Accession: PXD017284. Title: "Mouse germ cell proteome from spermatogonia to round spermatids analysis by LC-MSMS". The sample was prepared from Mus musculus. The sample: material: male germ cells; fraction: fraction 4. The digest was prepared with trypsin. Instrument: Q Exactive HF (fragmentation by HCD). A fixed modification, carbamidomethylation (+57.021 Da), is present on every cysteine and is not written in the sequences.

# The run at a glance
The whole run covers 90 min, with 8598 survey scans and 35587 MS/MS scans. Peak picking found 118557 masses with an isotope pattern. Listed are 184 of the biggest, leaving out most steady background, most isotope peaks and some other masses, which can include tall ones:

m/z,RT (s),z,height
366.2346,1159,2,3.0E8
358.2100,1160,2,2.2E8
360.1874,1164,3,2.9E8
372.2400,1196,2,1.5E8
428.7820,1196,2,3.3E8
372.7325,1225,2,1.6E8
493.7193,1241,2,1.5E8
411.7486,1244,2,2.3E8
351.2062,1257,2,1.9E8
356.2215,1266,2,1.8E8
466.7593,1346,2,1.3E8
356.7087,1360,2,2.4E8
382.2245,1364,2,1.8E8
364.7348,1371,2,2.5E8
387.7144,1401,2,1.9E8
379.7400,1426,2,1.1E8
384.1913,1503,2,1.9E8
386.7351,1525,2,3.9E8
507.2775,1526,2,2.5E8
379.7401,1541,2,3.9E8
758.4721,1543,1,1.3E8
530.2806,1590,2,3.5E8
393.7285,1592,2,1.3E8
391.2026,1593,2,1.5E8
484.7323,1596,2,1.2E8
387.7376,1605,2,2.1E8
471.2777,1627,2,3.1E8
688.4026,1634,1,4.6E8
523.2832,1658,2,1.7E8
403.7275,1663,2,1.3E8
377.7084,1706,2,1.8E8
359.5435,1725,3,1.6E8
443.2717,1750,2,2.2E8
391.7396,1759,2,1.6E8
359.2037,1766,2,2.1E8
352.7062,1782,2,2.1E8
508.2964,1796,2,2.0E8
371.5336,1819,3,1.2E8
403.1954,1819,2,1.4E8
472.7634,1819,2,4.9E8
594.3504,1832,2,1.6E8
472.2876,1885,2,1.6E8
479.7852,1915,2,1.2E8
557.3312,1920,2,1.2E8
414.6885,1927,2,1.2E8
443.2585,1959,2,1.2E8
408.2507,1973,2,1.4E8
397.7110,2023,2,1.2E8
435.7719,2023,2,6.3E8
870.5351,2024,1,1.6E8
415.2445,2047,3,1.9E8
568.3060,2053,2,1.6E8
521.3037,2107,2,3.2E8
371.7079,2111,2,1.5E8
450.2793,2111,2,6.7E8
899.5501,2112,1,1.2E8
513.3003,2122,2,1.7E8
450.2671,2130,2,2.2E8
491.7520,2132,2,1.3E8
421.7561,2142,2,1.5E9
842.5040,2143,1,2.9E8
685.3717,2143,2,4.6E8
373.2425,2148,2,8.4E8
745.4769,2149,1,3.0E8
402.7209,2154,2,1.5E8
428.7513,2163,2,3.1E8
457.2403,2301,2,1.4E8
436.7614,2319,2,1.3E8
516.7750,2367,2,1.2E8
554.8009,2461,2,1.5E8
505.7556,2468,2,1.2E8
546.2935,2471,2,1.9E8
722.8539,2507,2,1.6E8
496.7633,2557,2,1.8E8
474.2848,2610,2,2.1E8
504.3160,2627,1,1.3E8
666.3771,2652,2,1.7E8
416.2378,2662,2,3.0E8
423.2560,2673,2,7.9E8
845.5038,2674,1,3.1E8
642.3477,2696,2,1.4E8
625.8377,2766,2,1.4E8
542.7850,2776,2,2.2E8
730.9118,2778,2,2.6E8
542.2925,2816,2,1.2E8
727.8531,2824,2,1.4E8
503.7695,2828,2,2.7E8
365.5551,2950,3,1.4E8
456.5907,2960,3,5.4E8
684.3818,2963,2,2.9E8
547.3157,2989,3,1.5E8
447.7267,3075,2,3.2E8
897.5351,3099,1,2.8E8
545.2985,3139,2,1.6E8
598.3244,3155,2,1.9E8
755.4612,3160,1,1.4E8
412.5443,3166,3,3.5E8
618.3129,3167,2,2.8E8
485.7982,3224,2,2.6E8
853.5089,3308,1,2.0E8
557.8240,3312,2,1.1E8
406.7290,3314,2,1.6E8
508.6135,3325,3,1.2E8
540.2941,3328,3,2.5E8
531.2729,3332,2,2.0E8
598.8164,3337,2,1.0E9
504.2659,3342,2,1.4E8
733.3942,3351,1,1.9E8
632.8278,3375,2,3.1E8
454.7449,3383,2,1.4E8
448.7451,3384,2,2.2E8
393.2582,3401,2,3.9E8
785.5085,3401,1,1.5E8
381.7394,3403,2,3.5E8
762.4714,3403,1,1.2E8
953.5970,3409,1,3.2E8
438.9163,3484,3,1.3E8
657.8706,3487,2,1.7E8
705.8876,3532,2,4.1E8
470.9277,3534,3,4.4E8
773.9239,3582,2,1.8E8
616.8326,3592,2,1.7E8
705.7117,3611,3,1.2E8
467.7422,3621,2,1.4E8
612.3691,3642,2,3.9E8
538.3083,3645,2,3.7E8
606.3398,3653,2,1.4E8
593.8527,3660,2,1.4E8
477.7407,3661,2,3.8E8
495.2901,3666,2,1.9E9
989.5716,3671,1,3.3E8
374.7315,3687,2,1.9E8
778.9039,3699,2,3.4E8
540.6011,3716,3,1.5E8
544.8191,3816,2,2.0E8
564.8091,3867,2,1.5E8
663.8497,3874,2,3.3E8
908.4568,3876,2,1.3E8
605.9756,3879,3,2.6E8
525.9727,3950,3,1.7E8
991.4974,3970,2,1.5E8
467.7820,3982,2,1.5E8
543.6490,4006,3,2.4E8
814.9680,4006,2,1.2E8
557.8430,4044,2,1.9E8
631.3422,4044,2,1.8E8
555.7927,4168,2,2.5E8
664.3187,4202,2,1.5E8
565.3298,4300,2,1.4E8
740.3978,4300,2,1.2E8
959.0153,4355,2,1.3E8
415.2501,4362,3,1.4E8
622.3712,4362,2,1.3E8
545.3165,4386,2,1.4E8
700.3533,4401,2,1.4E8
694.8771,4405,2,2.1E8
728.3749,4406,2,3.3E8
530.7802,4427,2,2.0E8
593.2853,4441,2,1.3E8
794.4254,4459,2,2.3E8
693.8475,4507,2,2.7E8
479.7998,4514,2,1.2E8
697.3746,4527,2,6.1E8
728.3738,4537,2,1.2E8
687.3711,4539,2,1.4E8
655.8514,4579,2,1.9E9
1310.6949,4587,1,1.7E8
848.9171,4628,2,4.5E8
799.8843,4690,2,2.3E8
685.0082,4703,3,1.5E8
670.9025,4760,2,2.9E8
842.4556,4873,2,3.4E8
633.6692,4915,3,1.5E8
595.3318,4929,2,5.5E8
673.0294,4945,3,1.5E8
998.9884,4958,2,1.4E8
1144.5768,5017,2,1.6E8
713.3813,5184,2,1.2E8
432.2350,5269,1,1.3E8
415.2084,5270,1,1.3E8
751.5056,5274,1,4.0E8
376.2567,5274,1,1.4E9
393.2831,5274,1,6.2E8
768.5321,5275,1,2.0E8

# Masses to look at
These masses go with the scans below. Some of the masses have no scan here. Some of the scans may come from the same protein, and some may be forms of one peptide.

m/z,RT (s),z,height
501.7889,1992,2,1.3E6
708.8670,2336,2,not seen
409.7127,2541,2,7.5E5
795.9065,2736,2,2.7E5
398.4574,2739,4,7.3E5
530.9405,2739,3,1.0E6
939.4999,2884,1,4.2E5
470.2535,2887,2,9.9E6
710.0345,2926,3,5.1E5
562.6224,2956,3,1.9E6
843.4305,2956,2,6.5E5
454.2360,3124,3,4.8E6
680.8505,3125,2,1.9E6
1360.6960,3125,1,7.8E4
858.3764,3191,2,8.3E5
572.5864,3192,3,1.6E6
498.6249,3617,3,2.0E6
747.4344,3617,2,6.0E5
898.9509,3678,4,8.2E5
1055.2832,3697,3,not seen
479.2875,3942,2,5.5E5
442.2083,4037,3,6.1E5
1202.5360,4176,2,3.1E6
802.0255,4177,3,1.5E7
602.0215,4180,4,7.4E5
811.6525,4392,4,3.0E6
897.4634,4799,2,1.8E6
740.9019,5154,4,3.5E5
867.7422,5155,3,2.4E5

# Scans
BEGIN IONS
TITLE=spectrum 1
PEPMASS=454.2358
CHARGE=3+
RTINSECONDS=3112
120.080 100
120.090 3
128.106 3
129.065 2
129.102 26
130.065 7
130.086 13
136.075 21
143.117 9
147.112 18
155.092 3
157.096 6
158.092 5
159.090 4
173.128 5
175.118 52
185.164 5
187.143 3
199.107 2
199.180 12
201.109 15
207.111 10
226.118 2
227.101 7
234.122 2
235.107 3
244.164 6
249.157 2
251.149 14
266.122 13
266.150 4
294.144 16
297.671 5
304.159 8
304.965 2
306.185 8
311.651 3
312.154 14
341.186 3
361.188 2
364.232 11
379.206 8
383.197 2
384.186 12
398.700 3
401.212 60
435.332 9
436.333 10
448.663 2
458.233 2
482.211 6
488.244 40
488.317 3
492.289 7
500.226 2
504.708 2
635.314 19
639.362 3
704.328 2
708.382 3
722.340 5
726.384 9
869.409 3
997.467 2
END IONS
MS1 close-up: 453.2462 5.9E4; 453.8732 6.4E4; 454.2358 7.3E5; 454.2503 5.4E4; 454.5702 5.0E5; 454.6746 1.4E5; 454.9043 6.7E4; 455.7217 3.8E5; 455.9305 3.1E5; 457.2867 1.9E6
Rank 1: LLHQFSFSPER (very likely, 95%)
Protein: Anaphase-promoting complex subunit 2 (Anapc2, Q8BZQ7)
Ions assigned: 120.080 imm. F, 158.092 y1-NH3, 175.118 y1, 199.107 internal PE-CO, 199.180 a2, 201.109 y3^2+, 207.111 internal FS-CO, 227.101 internal PE, 235.107 internal FS, 251.149 internal LH, 266.122 internal HQ, 304.159 y2, 364.232 b3, 379.206 internal LHQ, 383.197 y3-H2O, 384.186 y3-NH3, 401.212 y3, 488.244 y4, 492.289 b4, 635.314 y5, 639.362 b5, 704.328 y6-H2O, 708.382 b6-H2O, 722.340 y6, 726.384 b6, 869.409 y7, 997.467 y8

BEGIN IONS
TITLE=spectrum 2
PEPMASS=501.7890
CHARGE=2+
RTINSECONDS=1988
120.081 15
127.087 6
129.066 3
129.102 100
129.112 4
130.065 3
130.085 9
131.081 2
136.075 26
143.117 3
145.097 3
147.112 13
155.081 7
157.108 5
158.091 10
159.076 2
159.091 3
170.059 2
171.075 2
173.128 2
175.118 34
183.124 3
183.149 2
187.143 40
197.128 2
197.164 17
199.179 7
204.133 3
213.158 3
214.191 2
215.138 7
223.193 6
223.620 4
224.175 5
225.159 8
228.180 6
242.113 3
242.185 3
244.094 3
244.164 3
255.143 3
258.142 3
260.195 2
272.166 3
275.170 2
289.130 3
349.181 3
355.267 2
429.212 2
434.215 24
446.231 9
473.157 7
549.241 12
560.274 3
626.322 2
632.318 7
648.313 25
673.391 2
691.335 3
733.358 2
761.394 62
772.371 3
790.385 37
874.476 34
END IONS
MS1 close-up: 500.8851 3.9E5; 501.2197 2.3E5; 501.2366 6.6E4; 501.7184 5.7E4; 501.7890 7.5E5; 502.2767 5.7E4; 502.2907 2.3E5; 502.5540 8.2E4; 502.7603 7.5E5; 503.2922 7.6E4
Rank 1: KLLVDQMR (near certain, 99%)
Protein: Integrator complex subunit 8 (Ints8, Q80V86)
Ions assigned: 129.112 imm. R, 157.108 y1-H2O, 158.091 y1-NH3, 175.118 y1, 214.191 a2, 224.175 b2-H2O, 225.159 b2-NH3, 242.185 b2, 289.130 y2-NH3, 355.267 b3, 434.215 y3, 549.241 y4, 648.313 y5, 761.394 y6, 874.476 y7

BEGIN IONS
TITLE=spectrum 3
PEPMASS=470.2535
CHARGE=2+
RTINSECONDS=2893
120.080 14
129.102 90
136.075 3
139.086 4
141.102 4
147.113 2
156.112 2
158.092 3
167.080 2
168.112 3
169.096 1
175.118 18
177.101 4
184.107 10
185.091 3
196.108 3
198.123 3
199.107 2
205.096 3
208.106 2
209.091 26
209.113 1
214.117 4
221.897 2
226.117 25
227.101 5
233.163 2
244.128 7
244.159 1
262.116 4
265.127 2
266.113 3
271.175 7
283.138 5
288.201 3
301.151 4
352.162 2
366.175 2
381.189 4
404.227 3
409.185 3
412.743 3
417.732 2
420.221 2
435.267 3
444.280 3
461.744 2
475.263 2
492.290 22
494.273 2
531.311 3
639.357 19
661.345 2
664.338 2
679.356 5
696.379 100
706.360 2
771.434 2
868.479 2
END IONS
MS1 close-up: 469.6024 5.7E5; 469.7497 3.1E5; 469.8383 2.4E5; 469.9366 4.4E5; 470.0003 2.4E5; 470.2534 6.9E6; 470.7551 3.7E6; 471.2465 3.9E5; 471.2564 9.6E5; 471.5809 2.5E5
Rank 1: DKGFGFIR (near certain, 99%)
Protein: Non-POU domain-containing octamer-binding protein (Nono, Q99K48)
Ions assigned: 120.080 imm. F, 158.092 y1-NH3, 175.118 y1, 177.101 internal GF-CO, 205.096 internal GF, 226.117 b2-H2O, 227.101 b2-NH3, 244.128 b2, 262.116 internal GFG, 271.175 y2-NH3, 283.138 b3-H2O, 288.201 y2, 301.151 b3, 352.162 internal FGF, 404.227 y7-NH3^2+, 409.185 internal GFGF, 412.743 y7^2+, 435.267 y3, 461.744 parent-NH3^2+, 475.263 y4-NH3, 492.290 y4, 639.357 y5, 679.356 y6-NH3, 696.379 y6

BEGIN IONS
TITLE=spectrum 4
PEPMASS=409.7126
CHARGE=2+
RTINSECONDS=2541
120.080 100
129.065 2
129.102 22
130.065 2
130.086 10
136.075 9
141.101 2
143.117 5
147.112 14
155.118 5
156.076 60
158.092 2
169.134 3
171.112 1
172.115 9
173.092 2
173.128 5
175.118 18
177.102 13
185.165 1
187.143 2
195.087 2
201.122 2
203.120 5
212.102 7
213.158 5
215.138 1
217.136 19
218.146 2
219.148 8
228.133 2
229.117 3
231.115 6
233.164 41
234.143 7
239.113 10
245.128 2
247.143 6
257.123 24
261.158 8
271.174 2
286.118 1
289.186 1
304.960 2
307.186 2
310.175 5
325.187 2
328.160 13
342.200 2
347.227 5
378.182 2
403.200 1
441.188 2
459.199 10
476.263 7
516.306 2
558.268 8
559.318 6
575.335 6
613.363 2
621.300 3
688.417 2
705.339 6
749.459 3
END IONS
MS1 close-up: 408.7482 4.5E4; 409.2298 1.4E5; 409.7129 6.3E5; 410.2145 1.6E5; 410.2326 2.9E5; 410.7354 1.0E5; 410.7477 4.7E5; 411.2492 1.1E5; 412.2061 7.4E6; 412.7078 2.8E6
Rank 1: IFVMATH (near certain, 99%)
Protein: Phosphoribosyl pyrophosphate synthase-associated protein 2 (Prpsap2, Q8R574)
Ions assigned: 120.080 imm. F, 156.076 y1, 173.092 internal AT, 203.120 internal VM-CO, 219.148 internal FV-CO, 231.115 internal VM, 233.164 a2, 239.113 y2-H2O, 247.143 internal FV, 257.123 y2, 261.158 b2, 328.160 y3, 378.182 internal FVM, 403.200 internal VMAT, 441.188 y4-H2O, 459.199 y4, 558.268 y5, 705.339 y6

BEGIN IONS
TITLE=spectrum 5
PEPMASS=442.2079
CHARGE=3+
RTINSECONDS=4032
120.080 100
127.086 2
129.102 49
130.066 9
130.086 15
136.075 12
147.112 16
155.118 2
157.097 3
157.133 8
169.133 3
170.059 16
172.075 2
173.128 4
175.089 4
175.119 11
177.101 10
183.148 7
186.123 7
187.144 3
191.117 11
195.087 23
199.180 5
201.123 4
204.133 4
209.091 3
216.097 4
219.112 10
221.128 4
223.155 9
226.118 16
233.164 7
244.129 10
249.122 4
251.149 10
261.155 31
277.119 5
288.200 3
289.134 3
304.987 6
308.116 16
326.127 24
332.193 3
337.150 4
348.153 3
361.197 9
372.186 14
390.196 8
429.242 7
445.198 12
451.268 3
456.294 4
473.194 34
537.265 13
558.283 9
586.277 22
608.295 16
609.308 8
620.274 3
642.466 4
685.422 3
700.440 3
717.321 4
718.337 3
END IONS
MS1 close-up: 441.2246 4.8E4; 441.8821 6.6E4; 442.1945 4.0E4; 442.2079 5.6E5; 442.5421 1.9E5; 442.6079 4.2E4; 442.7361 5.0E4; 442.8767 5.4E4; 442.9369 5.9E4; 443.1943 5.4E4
Rank 1: HGMFLMAFENK (near certain, 99%)
Protein: Guanine nucleotide-binding protein subunit alpha-12 (Gna12, P27600)
Ions assigned: 120.080 imm. F, 129.102 y1-H2O, 130.086 y1-NH3, 147.112 y1, 191.117 internal AF-CO, 195.087 b2, 219.112 internal AF, 244.129 y2-NH3, 249.122 internal FE-CO, 261.155 y2, 277.119 internal FE, 308.116 b3-H2O, 326.127 b3, 348.153 internal AFE, 372.186 y3-H2O, 390.196 y3, 445.198 a4, 473.194 b4, 537.265 y4, 558.283 a5, 586.277 b5, 608.295 y5, 717.321 b6

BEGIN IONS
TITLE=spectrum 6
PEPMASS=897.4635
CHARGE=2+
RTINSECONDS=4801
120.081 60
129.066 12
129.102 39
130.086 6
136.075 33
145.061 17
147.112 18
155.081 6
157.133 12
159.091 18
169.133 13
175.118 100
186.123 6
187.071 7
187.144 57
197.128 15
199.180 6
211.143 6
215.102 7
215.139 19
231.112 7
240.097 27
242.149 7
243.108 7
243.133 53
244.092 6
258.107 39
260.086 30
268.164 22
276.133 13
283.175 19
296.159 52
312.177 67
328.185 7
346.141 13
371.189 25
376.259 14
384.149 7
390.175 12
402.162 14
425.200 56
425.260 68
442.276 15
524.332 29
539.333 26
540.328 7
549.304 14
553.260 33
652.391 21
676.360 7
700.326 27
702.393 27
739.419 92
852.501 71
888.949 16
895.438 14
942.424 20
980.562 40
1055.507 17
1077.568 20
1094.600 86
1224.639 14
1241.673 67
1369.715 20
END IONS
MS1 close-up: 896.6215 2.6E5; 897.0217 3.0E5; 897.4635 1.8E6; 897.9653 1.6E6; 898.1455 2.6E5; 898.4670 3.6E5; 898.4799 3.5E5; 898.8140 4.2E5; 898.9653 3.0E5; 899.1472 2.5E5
Rank 1: (pyro)-QALEQFNQLSQVLHR (near certain, 99%)
Protein: Anaphase-promoting complex subunit 2 (Anapc2, Q8BZQ7)
Ions assigned: 120.081 imm. F, 155.081 a2, 175.118 y1, 215.139 internal LE-CO, 240.097 internal EQ-H2O, 242.149 internal QL, 243.108 internal NQ, 243.133 internal LE, 258.107 internal EQ, 268.164 a3, 276.133 internal QF, 296.159 b3, 312.177 y2, 371.189 internal LEQ, 390.175 internal QFN, 425.200 b4, 425.260 y3, 524.332 y4, 553.260 b5, 652.391 y5, 676.360 y11-H2O^2+, 700.326 b6, 739.419 y6, 852.501 y7, 888.949 parent-NH3^2+, 942.424 b8, 980.562 y8, 1055.507 b9, 1077.568 y9-NH3, 1094.600 y9, 1224.639 y10-NH3, 1241.673 y10, 1369.715 y11

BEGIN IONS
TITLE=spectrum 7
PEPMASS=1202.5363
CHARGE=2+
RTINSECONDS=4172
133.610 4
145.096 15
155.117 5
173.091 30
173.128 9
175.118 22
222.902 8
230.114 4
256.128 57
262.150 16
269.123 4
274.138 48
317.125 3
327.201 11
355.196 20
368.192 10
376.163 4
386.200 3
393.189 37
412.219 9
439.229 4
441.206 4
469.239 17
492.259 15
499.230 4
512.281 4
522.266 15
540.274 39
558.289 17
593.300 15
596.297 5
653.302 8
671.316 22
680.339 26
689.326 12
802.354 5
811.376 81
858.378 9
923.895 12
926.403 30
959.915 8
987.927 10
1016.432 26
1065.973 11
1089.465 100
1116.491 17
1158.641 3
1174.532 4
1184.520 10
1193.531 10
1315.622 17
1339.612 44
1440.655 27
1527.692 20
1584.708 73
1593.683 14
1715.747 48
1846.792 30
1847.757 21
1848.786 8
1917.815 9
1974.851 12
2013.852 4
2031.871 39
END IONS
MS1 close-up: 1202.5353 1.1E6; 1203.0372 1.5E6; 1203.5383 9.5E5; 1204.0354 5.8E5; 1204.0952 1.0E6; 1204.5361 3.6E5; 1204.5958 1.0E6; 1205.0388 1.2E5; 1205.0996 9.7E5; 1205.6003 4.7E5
Rank 1: TATVGGAMMGSTHIYDMSTVMSR (near certain, 99%)
Protein: Splicing factor 3B subunit 2 (Sf3b2, Q3UJB0)
Ions assigned: 145.096 a2, 173.091 b2, 175.118 y1, 256.128 b3-H2O, 262.150 y2, 274.138 b3, 317.125 internal GGAM, 355.196 b4-H2O, 376.163 y3-NH3, 393.189 y3, 412.219 b5-H2O, 439.229 internal STHI, 469.239 b6-H2O, 492.259 y4, 540.274 b7-H2O, 558.289 b7, 593.300 y5, 671.316 b8-H2O, 680.339 y6, 689.326 b8, 802.354 b9-H2O, 811.376 y7, 858.378 y15^2+, 923.895 y16^2+, 926.403 y8, 987.927 y18^2+, 1016.432 y19^2+, 1065.973 y20^2+, 1089.465 y9, 1116.491 y21^2+, 1184.520 b13-H2O, 1193.531 parent-H2O^2+, 1315.622 b14, 1339.612 y11, 1440.655 y12, 1527.692 y13, 1584.708 y14, 1593.683 b16, 1715.747 y15, 1846.792 y16, 1917.815 y17, 1974.851 y18, 2013.852 y19-H2O, 2031.871 y19

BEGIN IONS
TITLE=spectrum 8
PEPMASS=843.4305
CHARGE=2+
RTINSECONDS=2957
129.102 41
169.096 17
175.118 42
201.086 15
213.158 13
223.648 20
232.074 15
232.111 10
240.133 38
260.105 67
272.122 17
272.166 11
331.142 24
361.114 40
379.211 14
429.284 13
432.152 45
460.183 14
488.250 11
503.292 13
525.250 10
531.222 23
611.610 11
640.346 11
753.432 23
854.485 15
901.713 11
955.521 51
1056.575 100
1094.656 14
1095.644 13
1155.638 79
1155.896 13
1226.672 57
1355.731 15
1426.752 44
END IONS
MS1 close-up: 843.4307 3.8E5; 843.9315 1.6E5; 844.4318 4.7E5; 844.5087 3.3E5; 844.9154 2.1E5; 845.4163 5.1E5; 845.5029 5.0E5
Rank 1: VCAEAVTTTLHQVTR (near certain, 99%)
Protein: Anaphase-promoting complex subunit 2 (Anapc2, Q8BZQ7)
Ions assigned: 175.118 y1, 201.086 internal AE, 232.074 internal CA, 232.111 a2, 260.105 b2, 272.122 internal AEA, 331.142 b3, 361.114 internal CAE, 432.152 internal CAEA, 460.183 b4, 503.292 y4, 531.222 b5, 640.346 y5, 753.432 y6, 854.485 y7, 955.521 y8, 1056.575 y9, 1155.638 y10, 1226.672 y11, 1355.731 y12, 1426.752 y13

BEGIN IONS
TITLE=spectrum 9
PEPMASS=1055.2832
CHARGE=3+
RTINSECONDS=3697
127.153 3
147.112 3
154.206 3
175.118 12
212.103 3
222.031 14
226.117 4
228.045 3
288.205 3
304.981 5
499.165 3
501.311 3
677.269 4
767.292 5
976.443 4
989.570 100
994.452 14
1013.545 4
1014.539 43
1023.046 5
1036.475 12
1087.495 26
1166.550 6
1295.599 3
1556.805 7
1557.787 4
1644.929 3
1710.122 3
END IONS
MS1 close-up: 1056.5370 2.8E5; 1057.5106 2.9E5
Rank 1: no peptide assigned

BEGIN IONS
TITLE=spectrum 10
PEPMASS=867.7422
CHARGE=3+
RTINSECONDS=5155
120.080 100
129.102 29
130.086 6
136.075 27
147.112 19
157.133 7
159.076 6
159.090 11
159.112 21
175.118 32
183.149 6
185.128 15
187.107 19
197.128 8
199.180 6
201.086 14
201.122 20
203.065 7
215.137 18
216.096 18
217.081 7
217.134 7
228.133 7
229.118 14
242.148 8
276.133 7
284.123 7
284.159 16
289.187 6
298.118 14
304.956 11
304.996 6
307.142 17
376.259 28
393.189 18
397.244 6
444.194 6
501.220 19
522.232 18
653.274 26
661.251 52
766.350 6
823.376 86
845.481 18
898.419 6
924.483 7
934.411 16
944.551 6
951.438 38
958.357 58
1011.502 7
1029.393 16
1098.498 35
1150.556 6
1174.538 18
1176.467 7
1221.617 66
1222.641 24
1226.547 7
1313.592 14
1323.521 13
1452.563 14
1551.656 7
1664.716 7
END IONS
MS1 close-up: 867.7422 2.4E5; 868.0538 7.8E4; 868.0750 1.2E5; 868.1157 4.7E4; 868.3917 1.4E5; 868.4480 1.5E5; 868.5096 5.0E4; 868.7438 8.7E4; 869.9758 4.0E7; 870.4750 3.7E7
Rank 1: IASSVNWSDVDLSQFQGLMESMR selected as M+1 (near certain, 99%)
Protein: Forkhead box protein J3 (Foxj3, Q8BUR3)
Ions assigned: 120.080 imm. F, 157.133 a2, 159.090 imm. W, 175.118 y1, 185.128 b2, 393.189 y3, 522.232 y4, 653.274 y5, 766.350 y6, 823.376 y7, 934.411 y8-NH3, 951.438 y8, 1098.498 y9, 1174.538 b11, 1226.547 y10, 1313.592 y11

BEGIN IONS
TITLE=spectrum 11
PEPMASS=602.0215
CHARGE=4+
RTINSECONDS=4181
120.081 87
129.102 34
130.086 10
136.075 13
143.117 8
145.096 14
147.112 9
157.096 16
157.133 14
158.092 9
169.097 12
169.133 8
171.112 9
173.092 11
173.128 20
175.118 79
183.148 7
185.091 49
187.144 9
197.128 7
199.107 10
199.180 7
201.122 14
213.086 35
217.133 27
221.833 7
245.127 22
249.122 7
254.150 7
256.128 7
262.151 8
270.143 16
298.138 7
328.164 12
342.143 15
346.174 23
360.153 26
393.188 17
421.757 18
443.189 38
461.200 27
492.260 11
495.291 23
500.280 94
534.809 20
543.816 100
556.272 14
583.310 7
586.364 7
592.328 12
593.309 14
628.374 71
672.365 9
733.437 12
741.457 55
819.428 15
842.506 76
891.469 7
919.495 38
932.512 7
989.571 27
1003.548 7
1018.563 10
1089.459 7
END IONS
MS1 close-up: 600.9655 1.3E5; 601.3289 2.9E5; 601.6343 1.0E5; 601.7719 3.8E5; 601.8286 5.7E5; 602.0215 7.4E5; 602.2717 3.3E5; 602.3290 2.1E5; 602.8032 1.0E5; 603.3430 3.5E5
Rank 1: TATVGGAMMGSTHIYDMSTVMSR selected as M+1 (very likely, 90%)
Protein: Splicing factor 3B subunit 2 (Sf3b2, Q3UJB0)
Ions assigned: 136.075 imm. Y, 145.096 a2, 158.092 y1-NH3, 173.092 b2, 175.118 y1, 245.127 y2-NH3, 256.128 b3-H2O, 262.151 y2, 393.188 y3, 492.260 y4, 593.309 y5, 1089.459 y9

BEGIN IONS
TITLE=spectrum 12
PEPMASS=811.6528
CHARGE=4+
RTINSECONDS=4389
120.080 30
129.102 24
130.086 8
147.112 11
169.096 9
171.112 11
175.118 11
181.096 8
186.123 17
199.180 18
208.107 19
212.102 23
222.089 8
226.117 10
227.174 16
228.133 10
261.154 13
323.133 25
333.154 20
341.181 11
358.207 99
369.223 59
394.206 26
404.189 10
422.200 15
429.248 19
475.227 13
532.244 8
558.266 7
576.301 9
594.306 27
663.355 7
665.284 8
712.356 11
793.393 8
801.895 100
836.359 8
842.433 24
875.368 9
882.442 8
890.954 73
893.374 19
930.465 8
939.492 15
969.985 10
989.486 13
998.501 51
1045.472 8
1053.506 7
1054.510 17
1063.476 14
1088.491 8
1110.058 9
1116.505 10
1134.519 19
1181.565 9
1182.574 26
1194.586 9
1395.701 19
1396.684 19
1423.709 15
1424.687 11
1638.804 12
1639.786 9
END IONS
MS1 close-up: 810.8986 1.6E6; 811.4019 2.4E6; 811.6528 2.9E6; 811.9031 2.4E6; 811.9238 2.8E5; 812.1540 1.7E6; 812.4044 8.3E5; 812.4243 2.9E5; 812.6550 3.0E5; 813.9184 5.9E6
Rank 1: FGQAATMEGIGAIGGTPPAFNRPAPGAEFAPNK selected as M+1 (very likely, 90%)
Protein: Non-POU domain-containing octamer-binding protein (Nono, Q99K48)
Ions assigned: 120.080 imm. F, 129.102 y1-H2O, 130.086 y1-NH3, 147.112 y1, 169.096 internal PA, 171.112 internal GI, 212.102 internal PN, 226.117 internal APG, 228.133 internal GIG, 261.154 y2, 333.154 b3, 341.181 y3-NH3, 358.207 y3, 394.206 internal PAPGA, 404.189 b4, 429.248 y4, 475.227 b5, 558.266 b6-H2O, 594.306 y17^3+, 836.359 b8, 842.433 y16^2+, 875.368 b9-H2O, 882.442 y17-NH3^2+, 890.954 y17^2+, 893.374 b9, 930.465 y9, 969.985 y19^2+, 989.486 y20-H2O^2+, 998.501 y20^2+, 1045.472 b11-H2O, 1063.476 b11, 1110.058 y23-H2O^2+, 1116.505 b12-H2O, 1134.519 b12, 1638.804 b18-H2O, 1639.786 b18-NH3

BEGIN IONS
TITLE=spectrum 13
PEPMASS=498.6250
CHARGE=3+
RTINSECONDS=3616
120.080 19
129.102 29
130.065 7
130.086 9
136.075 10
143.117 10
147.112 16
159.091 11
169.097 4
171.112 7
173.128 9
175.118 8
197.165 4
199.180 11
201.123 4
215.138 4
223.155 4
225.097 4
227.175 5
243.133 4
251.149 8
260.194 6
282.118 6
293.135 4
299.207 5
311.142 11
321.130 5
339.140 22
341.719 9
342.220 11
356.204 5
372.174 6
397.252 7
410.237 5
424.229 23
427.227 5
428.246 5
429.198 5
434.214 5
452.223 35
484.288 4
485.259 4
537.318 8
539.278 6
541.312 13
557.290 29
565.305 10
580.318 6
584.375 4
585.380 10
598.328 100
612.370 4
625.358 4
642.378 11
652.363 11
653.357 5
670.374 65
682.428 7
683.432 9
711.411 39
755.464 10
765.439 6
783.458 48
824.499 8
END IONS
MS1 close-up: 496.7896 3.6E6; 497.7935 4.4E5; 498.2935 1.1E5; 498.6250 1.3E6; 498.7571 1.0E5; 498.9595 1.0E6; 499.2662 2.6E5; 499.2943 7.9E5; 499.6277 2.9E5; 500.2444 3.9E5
Rank 1: KGLEELLIGGSHLK (near certain, 99%)
Protein: Collagen alpha-1(VI) chain (Col6a1, Q04857)
Ions assigned: 129.102 y1-H2O, 130.086 y1-NH3, 143.117 internal GL-CO, 147.112 y1, 169.097 b2-NH3, 171.112 internal GL, 199.180 internal LL-CO, 215.138 internal LE-CO, 223.155 internal HL-CO, 225.097 internal SH, 227.175 internal LL, 243.133 internal LE, 251.149 internal HL, 260.194 y2, 282.118 internal GSH, 299.207 b3, 339.140 internal GGSH, 372.174 internal LEE, 397.252 y3, 410.237 b4-H2O, 428.246 b4, 429.198 internal GLEE, 484.288 y4, 485.259 internal LEEL, 539.278 b5-H2O, 541.312 y5, 557.290 b5, 580.318 y6-H2O, 598.328 y6, 642.378 a6, 652.363 b6-H2O, 653.357 b6-NH3, 670.374 b6, 711.411 y7, 755.464 a7, 765.439 b7-H2O, 783.458 b7, 824.499 y8

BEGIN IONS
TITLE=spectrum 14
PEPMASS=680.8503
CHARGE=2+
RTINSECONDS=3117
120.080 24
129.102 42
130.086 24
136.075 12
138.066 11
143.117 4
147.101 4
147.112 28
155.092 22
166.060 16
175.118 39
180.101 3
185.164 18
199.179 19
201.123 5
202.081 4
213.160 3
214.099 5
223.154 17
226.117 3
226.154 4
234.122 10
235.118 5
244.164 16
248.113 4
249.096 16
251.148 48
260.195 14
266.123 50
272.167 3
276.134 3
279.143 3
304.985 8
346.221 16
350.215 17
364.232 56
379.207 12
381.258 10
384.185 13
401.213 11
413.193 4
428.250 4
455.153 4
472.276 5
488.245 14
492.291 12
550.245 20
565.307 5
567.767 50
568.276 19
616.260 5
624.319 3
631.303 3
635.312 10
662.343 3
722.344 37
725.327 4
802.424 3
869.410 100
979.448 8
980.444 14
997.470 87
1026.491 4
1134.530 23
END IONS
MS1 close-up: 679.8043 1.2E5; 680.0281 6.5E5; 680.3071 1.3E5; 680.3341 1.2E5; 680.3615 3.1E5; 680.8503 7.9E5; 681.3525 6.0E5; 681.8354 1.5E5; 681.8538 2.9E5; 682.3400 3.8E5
The same neutral mass as scan 1, in a different charge state and at about the same time. Recurring here: that scan's b4, y1, y3, y4, y5, y6, y7 and y8.
Rank 1: LLHQFSFSPER (near certain, 99%)
Protein: Anaphase-promoting complex subunit 2 (Anapc2, Q8BZQ7)
Ions assigned: 120.080 imm. F, 175.118 y1, 199.179 a2, 223.154 internal LH-CO, 251.148 internal LH, 266.123 internal HQ, 276.134 internal QF, 346.221 b3-H2O, 364.232 b3, 379.207 internal LHQ, 384.185 y3-NH3, 401.213 y3, 413.193 internal HQF, 488.245 y4, 492.291 b4, 567.767 y9^2+, 635.312 y5, 722.344 y6, 869.410 y7, 980.444 y8-NH3, 997.470 y8, 1134.530 y9

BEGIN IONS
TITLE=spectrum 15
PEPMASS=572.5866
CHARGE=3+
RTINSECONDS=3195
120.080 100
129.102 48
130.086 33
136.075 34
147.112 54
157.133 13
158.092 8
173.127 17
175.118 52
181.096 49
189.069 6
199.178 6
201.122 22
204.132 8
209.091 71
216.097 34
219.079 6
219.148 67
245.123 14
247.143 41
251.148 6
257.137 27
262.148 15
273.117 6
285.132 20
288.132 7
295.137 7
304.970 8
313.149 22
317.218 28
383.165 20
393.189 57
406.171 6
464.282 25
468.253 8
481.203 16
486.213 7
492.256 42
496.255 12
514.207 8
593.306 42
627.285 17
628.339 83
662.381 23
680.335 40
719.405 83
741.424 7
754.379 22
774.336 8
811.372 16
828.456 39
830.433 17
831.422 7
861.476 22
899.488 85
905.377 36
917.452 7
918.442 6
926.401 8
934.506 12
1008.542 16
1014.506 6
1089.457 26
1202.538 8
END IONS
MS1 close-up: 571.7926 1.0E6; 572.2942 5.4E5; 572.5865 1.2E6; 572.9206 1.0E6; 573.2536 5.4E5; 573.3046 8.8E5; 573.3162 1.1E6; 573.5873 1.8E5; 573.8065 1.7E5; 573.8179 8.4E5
Compared with scan 7, this peptide measures about 688.32 Da lighter. Shared peaks include that scan's y2, y3, y4, y5, y6, y7, y8 and y9. Shifted by that mass: that scan's b16 to 905.377 (b8 here).
Rank 1: MGSTHIYDMSTVMSR (near certain, 99%)
Protein: Splicing factor 3B subunit 2 (Sf3b2, Q3UJB0)
Ions assigned: 136.075 imm. Y, 158.092 y1-NH3, 175.118 y1, 189.069 b2, 245.123 y2-NH3, 262.148 y2, 383.165 internal GSTH, 393.189 y3, 486.213 a5, 492.256 y4, 514.207 b5, 593.306 y5, 627.285 b6, 680.335 y6, 811.372 y7, 905.377 b8, 926.401 y8, 1089.457 y9, 1202.538 y10

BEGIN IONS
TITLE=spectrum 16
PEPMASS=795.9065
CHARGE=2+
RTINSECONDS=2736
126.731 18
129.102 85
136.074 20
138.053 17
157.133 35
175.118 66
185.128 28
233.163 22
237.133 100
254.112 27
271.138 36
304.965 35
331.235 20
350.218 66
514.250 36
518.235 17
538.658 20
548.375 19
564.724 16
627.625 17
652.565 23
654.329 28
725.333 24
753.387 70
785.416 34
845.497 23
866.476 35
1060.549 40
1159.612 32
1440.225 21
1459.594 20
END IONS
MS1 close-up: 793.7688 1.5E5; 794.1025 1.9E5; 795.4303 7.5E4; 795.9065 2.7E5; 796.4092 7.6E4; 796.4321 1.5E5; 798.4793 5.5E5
Rank 1: AISCVGHLVGHLGDR (near certain, 99%)
Protein: Cullin-associated NEDD8-dissociated protein 2 (Cand2, Q6ZQ73)
Ions assigned: 157.133 a2, 175.118 y1, 185.128 b2, 350.218 internal HLV, 654.329 y6, 725.333 b7, 753.387 y7, 866.476 y8, 1060.549 y10, 1159.612 y11

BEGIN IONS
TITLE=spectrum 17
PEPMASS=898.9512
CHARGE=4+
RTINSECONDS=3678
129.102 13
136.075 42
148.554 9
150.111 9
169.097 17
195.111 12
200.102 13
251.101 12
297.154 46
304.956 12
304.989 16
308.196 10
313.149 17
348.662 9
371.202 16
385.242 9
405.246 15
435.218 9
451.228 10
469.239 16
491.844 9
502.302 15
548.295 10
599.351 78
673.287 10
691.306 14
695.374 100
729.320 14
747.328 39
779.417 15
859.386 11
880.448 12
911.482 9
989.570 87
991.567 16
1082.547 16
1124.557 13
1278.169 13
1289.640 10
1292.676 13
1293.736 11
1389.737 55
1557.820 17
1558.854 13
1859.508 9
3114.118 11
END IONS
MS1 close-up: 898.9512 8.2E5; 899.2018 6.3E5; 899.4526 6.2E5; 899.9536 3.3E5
Rank 1: YDPAQATPPPPPLPSQYSQPAPPLSSSSLHIHSK (toss-up, 60%) / another sequence or form (toss-up, 40%)
Protein: Tight junction protein 1 (Tjp1, P39447), if the peptide is right
Ions assigned: 129.102 y1-H2O, 136.075 imm. Y, 251.101 a2, 297.154 internal PAQ, 308.196 internal PPL, 313.149 internal PSQ, 371.202 y3, 405.246 internal PPPL, 469.239 internal PAQAT, 502.302 internal PPPPL, 599.351 internal PPPPPL, 695.374 y13^2+, 729.320 b7-H2O, 747.328 b7, 779.417 y15^2+, 1082.547 y10, 1124.557 y21^2+, 1278.169 y24^2+, 1292.676 y12, 1389.737 y13, 1557.820 y15

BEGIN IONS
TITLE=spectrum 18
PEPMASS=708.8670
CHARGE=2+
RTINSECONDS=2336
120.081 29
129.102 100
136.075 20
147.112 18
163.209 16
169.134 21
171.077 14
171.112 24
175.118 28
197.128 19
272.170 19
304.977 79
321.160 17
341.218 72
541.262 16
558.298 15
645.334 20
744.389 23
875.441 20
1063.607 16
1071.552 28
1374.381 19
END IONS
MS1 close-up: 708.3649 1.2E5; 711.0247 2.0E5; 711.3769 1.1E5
Rank 1: no reliable match

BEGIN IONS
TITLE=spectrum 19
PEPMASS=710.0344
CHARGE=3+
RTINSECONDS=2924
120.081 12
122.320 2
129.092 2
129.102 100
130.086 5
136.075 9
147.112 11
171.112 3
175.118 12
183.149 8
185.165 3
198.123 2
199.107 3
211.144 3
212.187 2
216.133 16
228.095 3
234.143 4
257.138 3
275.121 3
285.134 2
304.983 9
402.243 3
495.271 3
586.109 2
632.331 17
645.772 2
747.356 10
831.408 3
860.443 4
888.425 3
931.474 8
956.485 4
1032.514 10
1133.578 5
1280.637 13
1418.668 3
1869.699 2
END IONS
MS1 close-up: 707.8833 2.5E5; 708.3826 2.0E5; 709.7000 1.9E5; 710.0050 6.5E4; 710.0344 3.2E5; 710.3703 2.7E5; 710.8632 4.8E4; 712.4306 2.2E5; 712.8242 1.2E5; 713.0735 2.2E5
Rank 1: SKPLFHHFTTAIDTENIR selected as M+1 (near certain, 99%)
Protein: Guanine nucleotide-binding protein subunit alpha-12 (Gna12, P27600)
Ions assigned: 120.081 imm. F, 175.118 y1, 198.123 b2-H2O, 199.107 b2-NH3, 216.133 b2, 257.138 y4-H2O^2+, 402.243 y3, 495.271 internal PLFH, 632.331 y5, 747.356 y6, 860.443 y7, 931.474 y8, 956.485 y16^2+, 1032.514 y9, 1133.578 y10, 1280.637 y11

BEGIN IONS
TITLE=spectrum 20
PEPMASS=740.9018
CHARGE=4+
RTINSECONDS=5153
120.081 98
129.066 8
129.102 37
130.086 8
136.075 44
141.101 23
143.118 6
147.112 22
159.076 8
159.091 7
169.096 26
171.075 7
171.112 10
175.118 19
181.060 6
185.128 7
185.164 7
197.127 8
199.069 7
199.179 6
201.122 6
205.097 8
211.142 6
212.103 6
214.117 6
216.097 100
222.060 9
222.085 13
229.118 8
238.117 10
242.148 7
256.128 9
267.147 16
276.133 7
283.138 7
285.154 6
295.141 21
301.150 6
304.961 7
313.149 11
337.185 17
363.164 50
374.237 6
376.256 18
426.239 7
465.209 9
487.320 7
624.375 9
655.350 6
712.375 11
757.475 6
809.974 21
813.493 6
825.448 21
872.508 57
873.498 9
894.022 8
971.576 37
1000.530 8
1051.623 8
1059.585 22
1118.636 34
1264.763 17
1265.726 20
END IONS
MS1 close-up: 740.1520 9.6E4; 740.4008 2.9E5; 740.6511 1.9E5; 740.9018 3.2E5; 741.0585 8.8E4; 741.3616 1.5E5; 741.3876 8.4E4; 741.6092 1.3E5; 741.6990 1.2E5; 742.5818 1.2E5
Rank 1: GGVSSPSGALASAEPAPASVTLAELLHLVQK selected as M+3 (very likely, 90%)
Protein: Peroxisomal biogenesis factor 39 (Pex39, Q9D727)
Ions assigned: 129.102 y1-H2O, 130.086 y1-NH3, 147.112 y1, 214.117 b3, 283.138 b4-H2O, 301.150 b4, 374.237 y3, 487.320 y4, 624.375 y5, 809.974 y15^2+, 894.022 y17^2+, 1264.763 y11

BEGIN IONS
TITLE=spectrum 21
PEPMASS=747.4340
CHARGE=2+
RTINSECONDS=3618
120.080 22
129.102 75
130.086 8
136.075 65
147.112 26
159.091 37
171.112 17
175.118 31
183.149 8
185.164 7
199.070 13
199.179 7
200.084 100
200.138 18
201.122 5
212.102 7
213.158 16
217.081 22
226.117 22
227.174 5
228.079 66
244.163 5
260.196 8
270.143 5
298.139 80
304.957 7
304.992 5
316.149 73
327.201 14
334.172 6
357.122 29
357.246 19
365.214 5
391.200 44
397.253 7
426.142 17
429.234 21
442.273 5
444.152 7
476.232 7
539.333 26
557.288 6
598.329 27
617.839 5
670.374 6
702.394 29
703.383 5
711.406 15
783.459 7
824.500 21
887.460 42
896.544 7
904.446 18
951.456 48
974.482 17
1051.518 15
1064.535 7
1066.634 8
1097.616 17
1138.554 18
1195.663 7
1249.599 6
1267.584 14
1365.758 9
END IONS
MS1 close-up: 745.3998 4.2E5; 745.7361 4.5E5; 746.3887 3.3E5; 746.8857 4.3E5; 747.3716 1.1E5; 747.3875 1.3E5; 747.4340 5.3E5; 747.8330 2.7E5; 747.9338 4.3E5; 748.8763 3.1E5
The same neutral mass as scan 13, in a different charge state and at about the same time. The peaks in common include scan 13's b6, b7, y1, y2, y3, y6, y7 and y8.
Rank 1: KGLEELLIGGSHLK (very likely, 90%)
Protein: Collagen alpha-1(VI) chain (Col6a1, Q04857)
Ions assigned: 129.102 y1-H2O, 130.086 y1-NH3, 147.112 y1, 260.196 y2, 397.253 y3, 557.288 b5, 598.329 y6, 617.839 b12^2+, 670.374 b6, 711.406 y7, 783.459 b7, 824.500 y8, 896.544 b8, 1066.634 y10, 1097.616 b11, 1195.663 y11, 1365.758 y13

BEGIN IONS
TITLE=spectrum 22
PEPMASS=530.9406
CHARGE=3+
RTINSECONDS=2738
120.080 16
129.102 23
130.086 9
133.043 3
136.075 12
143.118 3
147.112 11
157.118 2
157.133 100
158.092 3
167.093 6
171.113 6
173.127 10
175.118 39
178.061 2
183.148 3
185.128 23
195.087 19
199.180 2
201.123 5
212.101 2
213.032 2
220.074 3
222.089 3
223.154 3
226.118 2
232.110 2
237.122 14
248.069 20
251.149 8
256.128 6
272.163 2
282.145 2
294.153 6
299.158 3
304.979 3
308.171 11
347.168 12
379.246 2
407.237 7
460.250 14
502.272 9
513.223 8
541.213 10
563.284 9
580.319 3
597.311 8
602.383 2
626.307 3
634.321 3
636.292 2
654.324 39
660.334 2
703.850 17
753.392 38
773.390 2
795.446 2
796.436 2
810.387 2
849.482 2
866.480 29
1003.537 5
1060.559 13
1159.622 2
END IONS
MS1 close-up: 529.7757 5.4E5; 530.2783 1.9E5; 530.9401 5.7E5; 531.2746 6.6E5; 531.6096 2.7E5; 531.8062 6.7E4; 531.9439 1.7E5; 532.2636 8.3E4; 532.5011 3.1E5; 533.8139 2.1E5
Same neutral mass as scan 16, at another charge and at about the same time. The peaks in common include scan 16's b2, y1, y6, y7, y8, y10 and y11.
Rank 1: AISCVGHLVGHLGDR (near certain, 99%)
Protein: Cullin-associated NEDD8-dissociated protein 2 (Cand2, Q6ZQ73)
Ions assigned: 133.043 imm. C(cam), 143.118 internal LG-CO, 157.133 a2, 158.092 y1-NH3, 167.093 internal GH-CO, 171.113 internal LG, 173.127 internal IS-CO, 175.118 y1, 185.128 b2, 195.087 internal GH, 201.123 internal IS, 220.074 internal SC-CO, 223.154 internal HL-CO, 248.069 internal SC, 251.149 internal HL, 272.163 b3, 294.153 internal VGH, 299.158 y5^2+, 308.171 internal GHL, 347.168 y3, 407.237 internal VGHL, 460.250 y4, 502.272 y9^2+, 580.319 y11^2+, 597.311 y5, 654.324 y6, 660.334 y12^2+, 703.850 y13^2+, 753.392 y7, 866.480 y8, 1003.537 y9, 1060.559 y10, 1159.622 y11

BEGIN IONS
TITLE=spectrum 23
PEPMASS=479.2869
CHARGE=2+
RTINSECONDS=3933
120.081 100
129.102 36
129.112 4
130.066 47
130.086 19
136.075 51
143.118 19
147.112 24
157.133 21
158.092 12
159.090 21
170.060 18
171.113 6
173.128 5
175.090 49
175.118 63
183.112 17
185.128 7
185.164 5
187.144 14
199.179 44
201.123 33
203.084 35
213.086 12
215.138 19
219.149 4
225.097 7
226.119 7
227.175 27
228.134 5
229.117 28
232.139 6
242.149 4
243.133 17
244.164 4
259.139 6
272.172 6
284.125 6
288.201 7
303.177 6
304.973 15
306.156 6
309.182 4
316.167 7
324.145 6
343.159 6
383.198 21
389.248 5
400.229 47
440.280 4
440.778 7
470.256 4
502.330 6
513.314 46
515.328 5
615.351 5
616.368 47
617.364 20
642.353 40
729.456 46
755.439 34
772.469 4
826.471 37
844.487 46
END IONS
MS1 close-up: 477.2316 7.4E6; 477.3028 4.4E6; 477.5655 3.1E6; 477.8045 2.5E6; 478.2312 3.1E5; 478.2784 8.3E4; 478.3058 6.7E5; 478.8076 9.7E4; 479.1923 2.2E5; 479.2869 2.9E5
Rank 1: IDLNLLTR (very likely, 95%)
Protein: AF4/FMR2 family member 4 (Aff4, Q9ESC8)
Ions assigned: 129.112 imm. R, 158.092 y1-NH3, 175.118 y1, 201.123 a2, 229.117 b2, 259.139 y2-NH3, 343.159 internal DLN, 389.248 y3, 502.330 y4, 616.368 y5, 729.456 y6, 826.471 y7-H2O, 844.487 y7

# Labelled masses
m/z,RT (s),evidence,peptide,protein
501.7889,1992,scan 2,KLLVDQMR,Ints8
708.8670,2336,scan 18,unassigned,-
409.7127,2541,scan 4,IFVMATH,Prpsap2
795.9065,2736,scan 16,AISCVGHLVGHLGDR,Cand2
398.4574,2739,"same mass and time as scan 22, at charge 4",AISCVGHLVGHLGDR,Cand2
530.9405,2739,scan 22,AISCVGHLVGHLGDR,Cand2
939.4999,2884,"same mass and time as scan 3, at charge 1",DKGFGFIR,Nono
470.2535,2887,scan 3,DKGFGFIR,Nono
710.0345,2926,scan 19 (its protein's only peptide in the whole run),SKPLFHHFTTAIDTENIR selected as M+1,Gna12 (rests on one peptide)
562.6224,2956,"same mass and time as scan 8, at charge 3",VCAEAVTTTLHQVTR,Anapc2
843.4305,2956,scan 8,VCAEAVTTTLHQVTR,Anapc2
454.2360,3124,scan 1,LLHQFSFSPER,Anapc2
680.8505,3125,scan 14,LLHQFSFSPER,Anapc2
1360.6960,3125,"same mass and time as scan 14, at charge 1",LLHQFSFSPER,Anapc2
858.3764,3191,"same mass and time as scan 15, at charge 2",MGSTHIYDMSTVMSR,Sf3b2
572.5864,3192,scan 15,MGSTHIYDMSTVMSR,Sf3b2
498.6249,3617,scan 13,KGLEELLIGGSHLK,Col6a1
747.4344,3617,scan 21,KGLEELLIGGSHLK,Col6a1
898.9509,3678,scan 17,YDPAQATPPPPPLPSQYSQPAPPLSSSSLHIHSK (uncertain),"Tjp1, if the peptide is right"
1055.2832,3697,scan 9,unassigned,-
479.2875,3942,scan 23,IDLNLLTR,Aff4
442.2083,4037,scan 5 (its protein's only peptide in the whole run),HGMFLMAFENK,Gna12 (rests on one peptide)
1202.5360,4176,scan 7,TATVGGAMMGSTHIYDMSTVMSR,Sf3b2
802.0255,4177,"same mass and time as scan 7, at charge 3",TATVGGAMMGSTHIYDMSTVMSR,Sf3b2
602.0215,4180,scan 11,TATVGGAMMGSTHIYDMSTVMSR selected as M+1,Sf3b2
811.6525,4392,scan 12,FGQAATMEGIGAIGGTPPAFNRPAPGAEFAPNK selected as M+1,Nono
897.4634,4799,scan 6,(pyro)-QALEQFNQLSQVLHR,Anapc2
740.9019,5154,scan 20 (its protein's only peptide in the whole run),GGVSSPSGALASAEPAPASVTLAELLHLVQK selected as M+3,Pex39 (rests on one peptide)
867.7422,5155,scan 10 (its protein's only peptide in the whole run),IASSVNWSDVDLSQFQGLMESMR selected as M+1,Foxj3 (rests on one peptide)

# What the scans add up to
- Scans 1, 6, 8 and 14: 3 peptides of Anaphase-promoting complex subunit 2 (Anapc2, Q8BZQ7). These scans cover residues 250-264, 271-285 and 542-552 of its 837 residues.
- Scans 3 and 12: 2 peptides of Non-POU domain-containing octamer-binding protein (Nono, Q99K48). These scans cover residues 110-117 and 437-469 of its 473 residues.
- Scans 5 and 19: 2 peptides of Guanine nucleotide-binding protein subunit alpha-12 (Gna12, P27600). These scans cover residues 125-135 and 341-358 of its 379 residues.
- Scans 7, 11 and 15: 2 peptides of Splicing factor 3B subunit 2 (Sf3b2, Q3UJB0). These scans cover residues 775-797 of its 878 residues.